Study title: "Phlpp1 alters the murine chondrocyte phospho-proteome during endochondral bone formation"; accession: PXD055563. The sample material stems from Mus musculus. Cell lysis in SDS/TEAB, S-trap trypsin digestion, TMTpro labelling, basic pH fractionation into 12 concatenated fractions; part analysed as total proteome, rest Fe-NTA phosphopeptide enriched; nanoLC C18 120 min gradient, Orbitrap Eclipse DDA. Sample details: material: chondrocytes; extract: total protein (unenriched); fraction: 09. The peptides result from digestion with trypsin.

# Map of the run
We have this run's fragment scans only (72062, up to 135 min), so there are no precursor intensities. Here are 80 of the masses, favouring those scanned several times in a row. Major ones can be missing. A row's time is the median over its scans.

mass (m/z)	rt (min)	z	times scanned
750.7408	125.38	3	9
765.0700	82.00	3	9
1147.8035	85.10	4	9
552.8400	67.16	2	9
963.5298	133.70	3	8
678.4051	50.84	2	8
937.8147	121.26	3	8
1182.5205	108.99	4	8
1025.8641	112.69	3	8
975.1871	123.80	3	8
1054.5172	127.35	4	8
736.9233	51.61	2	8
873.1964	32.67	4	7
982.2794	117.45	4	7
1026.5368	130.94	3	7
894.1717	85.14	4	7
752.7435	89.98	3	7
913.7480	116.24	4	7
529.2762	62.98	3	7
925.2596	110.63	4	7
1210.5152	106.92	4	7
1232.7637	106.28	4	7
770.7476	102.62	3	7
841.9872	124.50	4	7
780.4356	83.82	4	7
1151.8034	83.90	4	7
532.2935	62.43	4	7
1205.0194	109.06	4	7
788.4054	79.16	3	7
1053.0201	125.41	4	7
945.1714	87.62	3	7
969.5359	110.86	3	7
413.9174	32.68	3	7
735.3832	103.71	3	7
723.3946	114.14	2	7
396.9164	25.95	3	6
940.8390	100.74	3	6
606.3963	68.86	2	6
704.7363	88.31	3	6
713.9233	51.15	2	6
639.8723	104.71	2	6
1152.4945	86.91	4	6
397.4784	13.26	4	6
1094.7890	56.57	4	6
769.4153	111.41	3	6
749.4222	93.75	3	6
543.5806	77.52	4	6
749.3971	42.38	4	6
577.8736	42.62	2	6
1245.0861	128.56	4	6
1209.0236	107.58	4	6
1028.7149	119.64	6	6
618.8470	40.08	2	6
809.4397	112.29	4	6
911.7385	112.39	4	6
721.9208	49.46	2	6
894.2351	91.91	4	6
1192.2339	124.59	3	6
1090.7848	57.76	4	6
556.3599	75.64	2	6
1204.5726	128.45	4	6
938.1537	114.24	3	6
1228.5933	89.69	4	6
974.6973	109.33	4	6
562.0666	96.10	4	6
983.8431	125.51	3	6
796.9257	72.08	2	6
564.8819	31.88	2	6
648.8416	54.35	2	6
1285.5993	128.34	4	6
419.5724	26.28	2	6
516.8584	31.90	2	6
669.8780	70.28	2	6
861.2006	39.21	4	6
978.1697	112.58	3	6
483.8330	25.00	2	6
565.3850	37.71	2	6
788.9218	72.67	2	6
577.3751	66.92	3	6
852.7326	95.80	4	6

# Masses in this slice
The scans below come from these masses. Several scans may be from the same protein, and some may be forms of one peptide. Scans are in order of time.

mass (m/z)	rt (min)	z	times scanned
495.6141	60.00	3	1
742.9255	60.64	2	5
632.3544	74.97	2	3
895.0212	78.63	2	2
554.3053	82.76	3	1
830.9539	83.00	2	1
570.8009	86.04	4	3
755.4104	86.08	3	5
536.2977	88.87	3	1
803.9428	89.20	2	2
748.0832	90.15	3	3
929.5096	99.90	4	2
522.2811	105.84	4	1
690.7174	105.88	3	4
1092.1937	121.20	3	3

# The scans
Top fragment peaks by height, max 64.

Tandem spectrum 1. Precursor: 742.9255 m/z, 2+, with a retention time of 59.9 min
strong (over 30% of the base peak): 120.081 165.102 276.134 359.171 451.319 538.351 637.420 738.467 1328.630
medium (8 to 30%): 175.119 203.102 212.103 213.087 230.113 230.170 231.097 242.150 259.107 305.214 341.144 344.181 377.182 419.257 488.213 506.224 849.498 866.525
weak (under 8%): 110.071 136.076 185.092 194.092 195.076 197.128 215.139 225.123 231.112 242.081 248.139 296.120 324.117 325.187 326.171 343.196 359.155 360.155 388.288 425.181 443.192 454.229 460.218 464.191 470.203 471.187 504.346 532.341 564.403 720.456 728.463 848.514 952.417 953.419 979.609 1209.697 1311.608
Hits: {"FQTEIQTVSK(+304.21)": "very likely, 90%"}
From: Aspartate--tRNA ligase, cytoplasmic (Dars1, Q922B2)
Ion assignments: 538.351 [y2] | 120.081 [imm. F] | 276.134 [b2] | 738.467 [y4] | 451.319 [y1] | 637.420 [y3] | 359.171 [b3-H2O] | 231.097 [internal TE] | 259.107 [b2-NH3] | 212.103 [internal QT-H2O] | 377.182 [b3] | 866.525 [y5] | 305.214 [intact tag] | 341.144 [internal QTE-H2O] | 488.213 [b4-H2O] | 849.498 [y5-NH3] | 230.113 [internal QT] | 213.087 [internal TE-H2O] | 203.102 [internal TE-CO] | 242.150 [internal IQ] | 344.181 [internal TEI] | 506.224 [b4] | 979.609 [y6] | 360.155 [b3-NH3] | 343.196 [internal IQT] | 325.187 [internal IQT-H2O] | 848.514 [y5-H2O] | 359.155 [internal QTE] | 326.171 [internal TEI-H2O] | 248.139 [a2] | 720.456 [y4-H2O] | 1209.697 [y8]

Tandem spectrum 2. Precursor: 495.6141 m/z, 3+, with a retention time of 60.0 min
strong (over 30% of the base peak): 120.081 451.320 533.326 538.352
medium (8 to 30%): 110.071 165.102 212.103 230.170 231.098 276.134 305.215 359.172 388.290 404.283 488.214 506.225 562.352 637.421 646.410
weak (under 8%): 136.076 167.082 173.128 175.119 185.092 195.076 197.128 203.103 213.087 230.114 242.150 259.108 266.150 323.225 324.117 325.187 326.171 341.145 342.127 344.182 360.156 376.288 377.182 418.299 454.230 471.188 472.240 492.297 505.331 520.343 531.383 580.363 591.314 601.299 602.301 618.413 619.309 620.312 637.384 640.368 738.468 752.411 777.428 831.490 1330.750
The same neutral mass as scan 1, at another charge and at about the same time. The peaks in common include that scan's b2, b3, b4, y1, y2, y3 and y4.
Hits: {"FQTEIQTVSK(+304.21)": "near certain, 99%"}
From: Aspartate--tRNA ligase, cytoplasmic (Dars1, Q922B2)
Ion assignments: 538.352 [y2] | 451.320 [y1] | 120.081 [imm. F] | 276.134 [b2] | 305.215 [intact tag] | 506.225 [b4] | 231.098 [internal TE] | 488.214 [b4-H2O] | 637.421 [y3] | 212.103 [internal QT-H2O] | 359.172 [b3-H2O] | 259.108 [b2-NH3] | 377.182 [b3] | 344.182 [internal TEI] | 738.468 [y4] | 213.087 [internal TE-H2O] | 591.314 [a5] | 472.240 [internal QTEI] | 520.343 [y2-H2O] | 230.114 [internal QT] | 203.103 [internal TE-CO] | 360.156 [b3-NH3] | 242.150 [internal IQ] | 326.171 [internal TEI-H2O] | 601.299 [b5-H2O] | 619.309 [b5]

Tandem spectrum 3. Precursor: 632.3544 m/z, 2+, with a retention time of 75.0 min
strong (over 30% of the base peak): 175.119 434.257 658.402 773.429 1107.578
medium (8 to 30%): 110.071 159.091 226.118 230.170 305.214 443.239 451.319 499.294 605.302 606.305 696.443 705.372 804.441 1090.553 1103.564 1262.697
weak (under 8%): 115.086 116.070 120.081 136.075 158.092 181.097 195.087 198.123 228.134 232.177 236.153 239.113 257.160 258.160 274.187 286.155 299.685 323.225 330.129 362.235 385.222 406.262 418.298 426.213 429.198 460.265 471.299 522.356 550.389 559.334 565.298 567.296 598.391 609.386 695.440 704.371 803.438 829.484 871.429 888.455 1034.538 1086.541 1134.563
Hits: {"(+304.21)-ADDVVWVR": "near certain, 99%"}
From: Aspartate--tRNA ligase, cytoplasmic (Dars1, Q922B2)
Ion assignments: 658.402 [y5] | 175.119 [y1] | 773.429 [y6] | 159.091 [imm. W] | 606.305 [b3] | 305.214 [intact tag] | 705.372 [b4] | 443.239 [y3-NH3] | 804.441 [b5] | 559.334 [y4] | 158.092 [y1-NH3] | 257.160 [y2-NH3] | 274.187 [y2] | 460.265 [y3] | 385.222 [internal VVW] | 888.455 [y7] | 429.198 [internal DDVV] | 871.429 [y7-NH3] | 330.129 [internal DDV]

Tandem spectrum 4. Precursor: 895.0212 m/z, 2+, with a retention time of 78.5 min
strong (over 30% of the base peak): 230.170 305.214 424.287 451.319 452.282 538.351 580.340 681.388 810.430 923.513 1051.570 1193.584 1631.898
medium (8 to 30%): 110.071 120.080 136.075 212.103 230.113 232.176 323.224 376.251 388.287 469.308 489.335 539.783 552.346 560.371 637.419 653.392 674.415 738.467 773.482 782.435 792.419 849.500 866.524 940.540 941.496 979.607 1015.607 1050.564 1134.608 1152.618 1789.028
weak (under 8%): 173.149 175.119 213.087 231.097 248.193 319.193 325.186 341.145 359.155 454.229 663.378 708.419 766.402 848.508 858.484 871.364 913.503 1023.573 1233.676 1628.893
Relative to scan 1, the neutral mass is about 304.19 Da heavier. Shared peaks include scan 1's y1, y2, y3, y4, y5 and y6. Moved by the same mass: that scan's b3 to 681.388, b4 to 810.430.
Hits: {"(+304.21)-FQTEIQTVSK(+304.21)": "near certain, 99%"}
From: Aspartate--tRNA ligase, cytoplasmic (Dars1, Q922B2)
Ion assignments: 810.430 [b4] | 452.282 [b1] | 305.214 [intact tag] | 538.351 [y2] | 580.340 [b2] | 451.319 [y1] | 923.513 [b5] | 424.287 [a1] | 1051.570 [b6] | 681.388 [b3] | 738.467 [y4] | 1789.028 [p] | 782.435 [a4] | 866.524 [y5] | 637.419 [y3] | 1134.608 [b7-H2O] | 1152.618 [b7] | 212.103 [internal QT-H2O] | 979.607 [y6] | 552.346 [a2] | 792.419 [b4-H2O] | 653.392 [a3] | 849.500 [y5-NH3] | 230.113 [internal QT] | 120.080 [imm. F] | 1233.676 [b8-H2O] | 359.155 [internal QTE] | 663.378 [b3-H2O] | 213.087 [internal TE-H2O] | 1023.573 [a6] | 341.145 [internal QTE-H2O] | 231.097 [internal TE] | 848.508 [y5-H2O]

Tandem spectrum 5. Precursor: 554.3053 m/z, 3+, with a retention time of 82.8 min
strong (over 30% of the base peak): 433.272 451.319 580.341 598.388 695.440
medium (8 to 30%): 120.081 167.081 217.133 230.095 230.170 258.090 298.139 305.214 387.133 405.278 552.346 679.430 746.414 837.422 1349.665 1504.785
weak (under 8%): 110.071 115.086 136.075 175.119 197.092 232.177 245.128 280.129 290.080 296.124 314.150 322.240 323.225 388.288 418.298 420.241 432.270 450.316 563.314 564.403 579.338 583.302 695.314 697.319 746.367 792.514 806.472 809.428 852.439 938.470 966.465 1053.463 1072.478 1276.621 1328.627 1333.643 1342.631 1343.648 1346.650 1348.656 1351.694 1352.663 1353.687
Hits: {"(+304.21)-QFPC(+57.02)EPFK(+304.21)": "near certain, 99%"}
From: Aspartate--tRNA ligase, cytoplasmic (Dars1, Q922B2)
Ion assignments: 580.341 [b2] | 433.272 [b1] | 451.319 [y1] | 695.440 [y3] | 598.388 [y2] | 120.081 [imm. F] | 552.346 [a2] | 305.214 [intact tag] | 217.133 [internal FP-CO] | 405.278 [a1] | 258.090 [internal PC(+57.02)] | 387.133 [internal PC(+57.02)E] | 230.095 [internal PC(+57.02)-CO] | 837.422 [b4] | 966.465 [b5] | 290.080 [internal C(+57.02)E] | 809.428 [a4] | 806.472 [y4-H2O] | 938.470 [a5] | 563.314 [b2-NH3] | 245.128 [internal FP]

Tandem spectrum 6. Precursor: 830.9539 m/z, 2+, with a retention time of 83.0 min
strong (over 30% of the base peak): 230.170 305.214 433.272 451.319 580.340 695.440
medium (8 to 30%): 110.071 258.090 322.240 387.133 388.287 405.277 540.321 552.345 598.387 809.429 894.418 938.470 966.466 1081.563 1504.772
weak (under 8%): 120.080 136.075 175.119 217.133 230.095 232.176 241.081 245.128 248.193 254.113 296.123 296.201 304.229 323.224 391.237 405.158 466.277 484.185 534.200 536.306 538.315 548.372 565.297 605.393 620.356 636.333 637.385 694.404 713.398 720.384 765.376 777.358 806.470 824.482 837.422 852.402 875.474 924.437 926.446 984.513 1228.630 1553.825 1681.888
Same neutral mass as scan 5, in a different charge state and at about the same time. Recurring here: that scan's b1, b2, b4, b5, y1, y2 and y3.
Hits: {"(+304.21)-QFPC(+57.02)EPFK(+304.21)": "near certain, 99%"}
From: Aspartate--tRNA ligase, cytoplasmic (Dars1, Q922B2)
Ion assignments: 433.272 [b1] | 695.440 [y3] | 451.319 [y1] | 305.214 [intact tag] | 580.340 [b2] | 405.277 [a1] | 1081.563 [y6] | 552.345 [a2] | 387.133 [internal PC(+57.02)E] | 258.090 [internal PC(+57.02)] | 966.466 [b5] | 598.387 [y2] | 806.470 [y4-H2O] | 837.422 [b4] | 1228.630 [y7] | 824.482 [y4] | 120.080 [imm. F] | 217.133 [internal FP-CO] | 534.200 [internal FPC(+57.02)E] | 230.095 [internal PC(+57.02)-CO] | 245.128 [internal FP] | 984.513 [y5] | 405.158 [internal FPC(+57.02)] | 484.185 [internal PC(+57.02)EP]
Probably co-isolated: (+304.21)-MEAEEVK(+304.21)EQINEDTEEDGGEK(+304.21)/4 at m/z 831.17, with 565.297 [b2] | 636.333 [b3] | 637.385 [y3] | 694.404 [y4] | 765.376 [b4] | 809.429 [y5] | 894.418 [b5] | 938.470 [y6]

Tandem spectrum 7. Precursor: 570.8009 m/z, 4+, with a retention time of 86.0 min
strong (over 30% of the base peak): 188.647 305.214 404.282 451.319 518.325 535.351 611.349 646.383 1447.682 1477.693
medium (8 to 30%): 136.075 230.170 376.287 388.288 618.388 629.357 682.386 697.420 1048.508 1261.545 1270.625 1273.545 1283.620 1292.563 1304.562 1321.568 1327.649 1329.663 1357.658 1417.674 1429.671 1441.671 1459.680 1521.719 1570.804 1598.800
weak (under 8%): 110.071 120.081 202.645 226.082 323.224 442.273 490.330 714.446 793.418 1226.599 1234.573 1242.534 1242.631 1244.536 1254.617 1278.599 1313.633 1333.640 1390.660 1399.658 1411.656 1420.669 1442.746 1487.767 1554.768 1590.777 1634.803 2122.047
Hits: {"(+304.21)-VNQIGSVTESLQAC(+57.02)K(+304.21) + a calcium ion in place of two protons (+37.947 Da) (site open)": "toss-up, 60%", "(+304.21)-VNQIGSVTESIQAC(+57.02)K(+304.21) with a calcium ion in place of two protons (+37.947 Da) (unlocalised)": "long shot, 30%"}
From: Alpha-enolase (Eno1, P17182) (or a close relative)
Ion assignments (first sequence): 518.325 [b2] | 646.383 [b3] | 404.282 [b1] | 451.319 [y1] | 305.214 [intact tag] | 611.349 [y2] | 1447.682 [y10-NH3] | 682.386 [y3] | 1521.719 [y11] | 618.388 [a3] | 1598.800 [b12] | 376.287 [a1] | 1329.663 [a10] | 1570.804 [a12] | 629.357 [b3-NH3] | 1270.625 [b9] | 1357.658 [b10] | 1242.631 [a9] | 793.418 [y4-NH3] | 490.330 [a2] | 1278.599 [y8] | 1634.803 [y12]

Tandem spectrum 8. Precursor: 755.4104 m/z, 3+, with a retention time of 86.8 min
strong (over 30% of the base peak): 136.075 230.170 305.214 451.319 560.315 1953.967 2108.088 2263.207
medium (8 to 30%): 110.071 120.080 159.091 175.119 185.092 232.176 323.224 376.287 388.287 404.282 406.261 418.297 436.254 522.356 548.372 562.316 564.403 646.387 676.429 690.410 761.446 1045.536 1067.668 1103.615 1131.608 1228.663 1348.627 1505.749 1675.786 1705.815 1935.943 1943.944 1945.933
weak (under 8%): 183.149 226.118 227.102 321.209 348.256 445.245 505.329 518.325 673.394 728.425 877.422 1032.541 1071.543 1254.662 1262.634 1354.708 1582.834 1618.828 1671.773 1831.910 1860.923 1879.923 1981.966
Hits: {"(+304.21)-VNQIGSVTESLQAC(+57.02)K(+304.21) with a sodium ion in place of a proton (+21.982 Da); the site is not settled": "toss-up, 60%", "(+304.21)-VNQIGSVTESIQAC(+57.02)K(+304.21), carrying a sodium ion in place of a proton (+21.982 Da) at an undetermined site": "long shot, 25%"}
From: Alpha-enolase (Eno1, P17182) (or a close relative)
Ion assignments (first sequence): 451.319 [y1] | 305.214 [intact tag] | 404.282 [b1] | 1505.749 [y11] | 646.387 [b3] | 376.287 [a1] | 1618.828 [y12] | 1582.834 [b12] | 1262.634 [y8] | 1860.923 [y14] | 1254.662 [b9] | 518.325 [b2]

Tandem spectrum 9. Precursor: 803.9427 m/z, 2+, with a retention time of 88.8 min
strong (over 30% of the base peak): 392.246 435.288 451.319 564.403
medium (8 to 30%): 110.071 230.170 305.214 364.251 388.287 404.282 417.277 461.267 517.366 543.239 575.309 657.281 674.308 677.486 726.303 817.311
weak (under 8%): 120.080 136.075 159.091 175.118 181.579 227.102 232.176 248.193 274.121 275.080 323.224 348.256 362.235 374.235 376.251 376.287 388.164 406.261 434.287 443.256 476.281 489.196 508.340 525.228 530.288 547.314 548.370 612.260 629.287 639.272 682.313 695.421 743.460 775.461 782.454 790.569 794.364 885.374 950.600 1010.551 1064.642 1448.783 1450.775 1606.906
Hits: {"(+304.21)-SC(+47.98)NC(+57.02)LLLK(+304.21)": "very likely, 90%"}
From: Alpha-enolase (Eno1, P17182)
Ion assignments: 392.246 [b1] | 451.319 [y1] | 564.403 [y2] | 305.214 [intact tag] | 657.281 [b3] | 677.486 [y3] | 817.311 [b4] | 543.239 [b2] | 364.251 [a1] | 950.600 [y5] | 1064.642 [y6] | 790.569 [y4] | 629.287 [a3] | 388.164 [internal NC(+57.02)L] | 525.228 [b2-H2O] | 639.272 [b3-H2O]

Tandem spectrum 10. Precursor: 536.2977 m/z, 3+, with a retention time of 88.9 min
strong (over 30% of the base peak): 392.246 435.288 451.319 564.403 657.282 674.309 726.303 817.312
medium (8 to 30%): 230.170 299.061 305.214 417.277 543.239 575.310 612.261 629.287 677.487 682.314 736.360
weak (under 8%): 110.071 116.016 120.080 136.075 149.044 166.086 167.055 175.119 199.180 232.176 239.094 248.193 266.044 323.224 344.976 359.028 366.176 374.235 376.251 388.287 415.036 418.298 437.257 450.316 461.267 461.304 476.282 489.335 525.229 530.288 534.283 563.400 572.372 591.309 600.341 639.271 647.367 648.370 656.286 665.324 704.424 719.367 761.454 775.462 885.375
The same neutral mass as scan 9, at another charge and at about the same time. The peaks in common include scan 9's b1, b2, b3, b4, y1, y2 and y3.
Hits: {"(+304.21)-SC(+47.98)NC(+57.02)LLLK(+304.21)": "very likely, 90%"}
From: Alpha-enolase (Eno1, P17182)
Ion assignments: 451.319 [y1] | 564.403 [y2] | 657.282 [b3] | 392.246 [b1] | 817.312 [b4] | 677.487 [y3] | 543.239 [b2] | 305.214 [intact tag] | 629.287 [a3] | 266.044 [internal C(+47.98)N] | 525.229 [b2-H2O] | 530.288 [p-H2O³⁺] | 639.271 [b3-H2O]

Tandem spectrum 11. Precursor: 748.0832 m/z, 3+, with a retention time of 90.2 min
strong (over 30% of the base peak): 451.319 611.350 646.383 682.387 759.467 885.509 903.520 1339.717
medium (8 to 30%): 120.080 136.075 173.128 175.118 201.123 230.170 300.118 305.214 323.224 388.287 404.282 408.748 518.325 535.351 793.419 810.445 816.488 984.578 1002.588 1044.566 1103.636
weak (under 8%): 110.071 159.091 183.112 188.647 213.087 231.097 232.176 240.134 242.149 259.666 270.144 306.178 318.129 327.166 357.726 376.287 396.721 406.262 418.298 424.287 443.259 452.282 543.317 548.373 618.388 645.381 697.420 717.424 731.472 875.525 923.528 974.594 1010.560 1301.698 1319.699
Hits: {"(+304.21)-VNQIGSVTESLQAC(+57.02)K(+304.21)": "toss-up, 60%", "(+304.21)-VNQIGSVTESIQAC(+57.02)K(+304.21)": "toss-up, 40%"}
From: Alpha-enolase (Eno1, P17182) (or a close relative)
Ion assignments (first sequence): 646.383 [b3] | 759.467 [b4] | 1339.717 [y9] | 451.319 [y1] | 611.350 [y2] | 682.387 [y3] | 885.509 [b6-H2O] | 903.520 [b6] | 404.282 [b1] | 816.488 [b5] | 305.214 [intact tag] | 518.325 [b2] | 810.445 [y4] | 1002.588 [b7] | 984.578 [b7-H2O] | 1103.636 [b8] | 300.118 [internal TES-H2O] | 793.419 [y4-NH3] | 201.123 [internal VT] | 173.128 [internal VT-CO] | 731.472 [a4] | 231.097 [internal TE] | 1301.698 [b10-H2O] | 875.525 [a6] | 1319.699 [b10] | 618.388 [a3] | 376.287 [a1] | 1010.560 [y6] | 318.129 [internal TES] | 974.594 [a7] | 242.149 [internal QI] | 183.112 [internal VT-H2O] | 923.528 [y5] | 306.178 [y2²⁺] | 213.087 [internal TE-H2O]

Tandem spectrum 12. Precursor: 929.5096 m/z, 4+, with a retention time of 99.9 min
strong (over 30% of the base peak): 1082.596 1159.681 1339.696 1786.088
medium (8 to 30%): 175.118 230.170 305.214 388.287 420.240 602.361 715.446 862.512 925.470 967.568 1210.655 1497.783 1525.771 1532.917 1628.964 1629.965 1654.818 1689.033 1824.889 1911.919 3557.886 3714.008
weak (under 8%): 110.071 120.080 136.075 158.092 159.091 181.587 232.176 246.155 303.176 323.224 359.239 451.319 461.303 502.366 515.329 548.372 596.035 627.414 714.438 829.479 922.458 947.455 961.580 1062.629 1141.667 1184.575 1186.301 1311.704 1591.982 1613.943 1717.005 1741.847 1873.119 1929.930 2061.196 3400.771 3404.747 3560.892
Hits: {"(+304.21)-DK(+304.21)DDQEWESTSPPK(+304.21)PTVFISGVIAR": "near certain, 99%"}
From: Death-associated protein 1 (Dap, Q91XC8)
Ion assignments: 1159.681 [y11] | 1786.088 [y14] | 1082.596 [b4] | 1339.696 [b6] | 1689.033 [y13] | 1654.818 [b8] | 305.214 [intact tag] | 967.568 [b3] | 862.512 [y8] | 175.118 [y1] | 1525.771 [b7] | 1210.655 [b5] | 602.361 [y6] | 1824.889 [b10-H2O] | 420.240 [b1] | 1497.783 [a7] | 1911.919 [b11-H2O] | 715.446 [y7] | 1591.982 [y12] | 1929.930 [b11] | 627.414 [internal PPK(+304.21)] | 159.091 [imm. W] | 961.580 [y9] | 1311.704 [a6] | 1741.847 [b9] | 1141.667 [y11-H2O] | 1873.119 [y15] | 1062.629 [y10] | 2061.196 [y17] | 515.329 [y5] | 246.155 [y2] | 120.080 [imm. F] | 596.035 [y14³⁺] | 359.239 [y3] | 158.092 [y1-NH3]

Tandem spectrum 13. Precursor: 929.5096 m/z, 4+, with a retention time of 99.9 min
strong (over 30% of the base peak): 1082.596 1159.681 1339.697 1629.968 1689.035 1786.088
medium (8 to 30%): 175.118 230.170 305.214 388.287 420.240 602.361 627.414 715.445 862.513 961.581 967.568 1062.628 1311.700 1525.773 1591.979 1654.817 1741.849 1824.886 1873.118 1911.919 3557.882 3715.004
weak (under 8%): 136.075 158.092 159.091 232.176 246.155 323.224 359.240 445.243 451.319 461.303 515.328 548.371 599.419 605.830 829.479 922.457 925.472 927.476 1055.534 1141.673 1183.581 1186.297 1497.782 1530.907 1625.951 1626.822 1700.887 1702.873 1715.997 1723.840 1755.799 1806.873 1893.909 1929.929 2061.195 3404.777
Same precursor as scan 12 and at about the same time. Shared peaks include that scan's y9, y10, y11, y12, y13, y14, y15 and y17.
Hits: {"(+304.21)-DK(+304.21)DDQEWESTSPPK(+304.21)PTVFISGVIAR": "near certain, 99%"}
From: Death-associated protein 1 (Dap, Q91XC8)
Ion assignments: 1159.681 [y11] | 1786.088 [y14] | 1339.697 [b6] | 1082.596 [b4] | 1689.035 [y13] | 1654.817 [b8] | 862.513 [y8] | 3715.004 [p] | 305.214 [intact tag] | 627.414 [internal PPK(+304.21)] | 967.568 [b3] | 1525.773 [b7] | 175.118 [y1] | 715.445 [y7] | 1741.849 [b9] | 602.361 [y6] | 1911.919 [b11-H2O] | 1311.700 [a6] | 1591.979 [y12] | 1824.886 [b10-H2O] | 1873.118 [y15] | 420.240 [b1] | 1062.628 [y10] | 961.581 [y9] | 1723.840 [b9-H2O] | 159.091 [imm. W] | 1497.782 [a7] | 605.830 [b5²⁺] | 1929.929 [b11] | 2061.195 [y17] | 1141.673 [y11-H2O] | 246.155 [y2] | 515.328 [y5] | 445.243 [internal PTVF] | 1626.822 [a8] | 359.240 [y3] | 158.092 [y1-NH3]

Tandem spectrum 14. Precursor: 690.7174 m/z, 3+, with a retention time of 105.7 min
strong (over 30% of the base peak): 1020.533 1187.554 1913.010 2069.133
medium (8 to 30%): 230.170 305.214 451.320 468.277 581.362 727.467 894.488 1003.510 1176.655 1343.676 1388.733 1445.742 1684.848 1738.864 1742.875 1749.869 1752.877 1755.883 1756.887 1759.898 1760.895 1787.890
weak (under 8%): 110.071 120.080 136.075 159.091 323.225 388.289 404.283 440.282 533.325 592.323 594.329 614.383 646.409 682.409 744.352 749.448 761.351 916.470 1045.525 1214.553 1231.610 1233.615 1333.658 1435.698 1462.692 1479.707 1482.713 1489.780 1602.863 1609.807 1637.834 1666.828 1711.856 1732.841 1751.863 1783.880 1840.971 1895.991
Hits: {"(+304.21)-YITPDQLADLYK(+304.21) plus a sodium ion in place of a proton (+21.982 Da), site not determined": "very likely, 90%"}
From: Alpha-enolase (Eno1, P17182)
Ion assignments: 1343.676 [b9] | 451.320 [y1] | 468.277 [b1] | 1388.733 [y9] | 305.214 [intact tag] | 1176.655 [y7] | 727.467 [y3] | 581.362 [b2] | 894.488 [b5] | 682.409 [b3] | 440.282 [a1] | 136.075 [imm. Y] | 1489.780 [y10] | 614.383 [y2] | 1602.863 [y11]

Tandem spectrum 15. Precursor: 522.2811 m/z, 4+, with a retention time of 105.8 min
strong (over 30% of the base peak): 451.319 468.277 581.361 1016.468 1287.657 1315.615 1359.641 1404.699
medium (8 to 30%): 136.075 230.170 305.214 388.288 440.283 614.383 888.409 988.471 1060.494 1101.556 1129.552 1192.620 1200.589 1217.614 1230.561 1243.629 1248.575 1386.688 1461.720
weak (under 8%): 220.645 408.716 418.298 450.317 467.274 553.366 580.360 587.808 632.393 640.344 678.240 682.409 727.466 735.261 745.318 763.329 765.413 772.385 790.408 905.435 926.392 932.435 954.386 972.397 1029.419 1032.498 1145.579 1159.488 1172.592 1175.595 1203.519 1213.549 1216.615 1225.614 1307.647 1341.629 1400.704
Relative to scan 14, the neutral mass is about 15.96 Da heavier. Recurring here: scan 14's b1, b2, b3, y1, y2 and y3. Shifted by that mass: that scan's b9 to 1359.641, y7 to 1192.620, y9 to 1404.699.
Hits: {"(+304.21)-YITPDQLADLYK(+304.21) plus a calcium ion in place of two protons (+37.947 Da), site not determined": "very likely, 90%"}
From: Alpha-enolase (Eno1, P17182)
Ion assignments: 468.277 [b1] | 451.319 [y1] | 581.361 [b2] | 1404.699 [y9] | 1359.641 [b9] | 614.383 [y2] | 136.075 [imm. Y] | 305.214 [intact tag] | 440.283 [a1] | 1386.688 [y9-H2O] | 1192.620 [y7] | 727.466 [y3] | 553.366 [a2] | 1307.647 [y8] | 678.240 [internal PDQLAD(+37.95)] | 682.409 [b3] | 1175.595 [y7-NH3] | 1341.629 [b9-H2O] | 587.808 [y7-H2O²⁺]

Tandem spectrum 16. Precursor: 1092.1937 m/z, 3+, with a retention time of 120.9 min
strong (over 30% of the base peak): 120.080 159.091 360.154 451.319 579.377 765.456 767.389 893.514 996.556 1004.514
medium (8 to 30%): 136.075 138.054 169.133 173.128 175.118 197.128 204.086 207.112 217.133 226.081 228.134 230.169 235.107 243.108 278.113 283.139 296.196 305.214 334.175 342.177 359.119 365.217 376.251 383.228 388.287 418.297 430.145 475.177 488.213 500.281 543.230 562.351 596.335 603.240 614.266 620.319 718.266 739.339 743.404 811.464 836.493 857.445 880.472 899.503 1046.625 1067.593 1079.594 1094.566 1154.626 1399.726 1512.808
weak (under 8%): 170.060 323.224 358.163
Hits: {"SFVQNYPVVSIEDPFDQDDWGAWQK(+304.21)": "very likely, 90%"}
From: Alpha-enolase (Eno1, P17182)
Ion assignments: 451.319 [y1] | 579.377 [y2] | 765.456 [y3] | 893.514 [y5] | 120.080 [imm. F] | 360.154 [internal DPF] | 159.091 [imm. W] | 562.351 [y2-NH3] | 235.107 [b2] | 305.214 [intact tag] | 718.266 [internal PFDQDD] | 207.112 [a2] | 136.075 [imm. Y] | 296.196 [internal PVV] | 739.339 [b6] | 836.493 [y4] | 603.240 [internal PFDQD] | 334.175 [b3] | 488.213 [internal PFDQ] | 383.228 [y3²⁺] | 1079.594 [y6] | 359.119 [internal DQD] | 342.177 [internal VQN]

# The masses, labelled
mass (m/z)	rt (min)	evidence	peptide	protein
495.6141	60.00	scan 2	FQTEIQTVSK(+304.21)	Dars1
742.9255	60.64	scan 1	FQTEIQTVSK(+304.21)	Dars1
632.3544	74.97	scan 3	(+304.21)-ADDVVWVR	Dars1
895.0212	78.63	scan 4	(+304.21)-FQTEIQTVSK(+304.21)	Dars1
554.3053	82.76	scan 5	(+304.21)-QFPC(+57.02)EPFK(+304.21)	Dars1
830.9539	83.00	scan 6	(+304.21)-QFPC(+57.02)EPFK(+304.21)	Dars1
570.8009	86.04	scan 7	(+304.21)-VNQIGSVTESLQAC(+57.02)K(+304.21) plus a calcium ion in place of two protons (+37.947 Da), site not determined (I or L uncertain)	Eno1 (or a close relative)
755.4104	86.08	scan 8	(+304.21)-VNQIGSVTESLQAC(+57.02)K(+304.21) and a sodium ion in place of a proton (+21.982 Da), position not fixed by the fragments (I or L uncertain)	Eno1 (or a close relative)
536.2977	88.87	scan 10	(+304.21)-SC(+47.98)NC(+57.02)LLLK(+304.21)	Eno1
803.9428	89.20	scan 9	(+304.21)-SC(+47.98)NC(+57.02)LLLK(+304.21)	Eno1
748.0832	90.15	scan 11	(+304.21)-VNQIGSVTESLQAC(+57.02)K(+304.21) (I or L uncertain)	Eno1 (or a close relative)
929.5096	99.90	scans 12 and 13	(+304.21)-DK(+304.21)DDQEWESTSPPK(+304.21)PTVFISGVIAR	Dap
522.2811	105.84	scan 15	(+304.21)-YITPDQLADLYK(+304.21) and a calcium ion in place of two protons (+37.947 Da), position not fixed by the fragments	Eno1
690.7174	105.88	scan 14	(+304.21)-YITPDQLADLYK(+304.21) + a sodium ion in place of a proton (+21.982 Da) (site open)	Eno1
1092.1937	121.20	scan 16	SFVQNYPVVSIEDPFDQDDWGAWQK(+304.21)	Eno1

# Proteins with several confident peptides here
- Scans 1, 2, 3, 4, 5 and 6: 3 peptides of Aspartate--tRNA ligase, cytoplasmic (Dars1, Q922B2). These scans cover residues 56-63 and 321-338 of its 501 residues.
- Scans 7, 8, 9, 10, 11, 14, 15 and 16: 4 peptides of Alpha-enolase (Eno1, P17182). These scans cover residues 270-306 and 336-358 of its 434 residues. 1 of the peptides could also come from a close relative.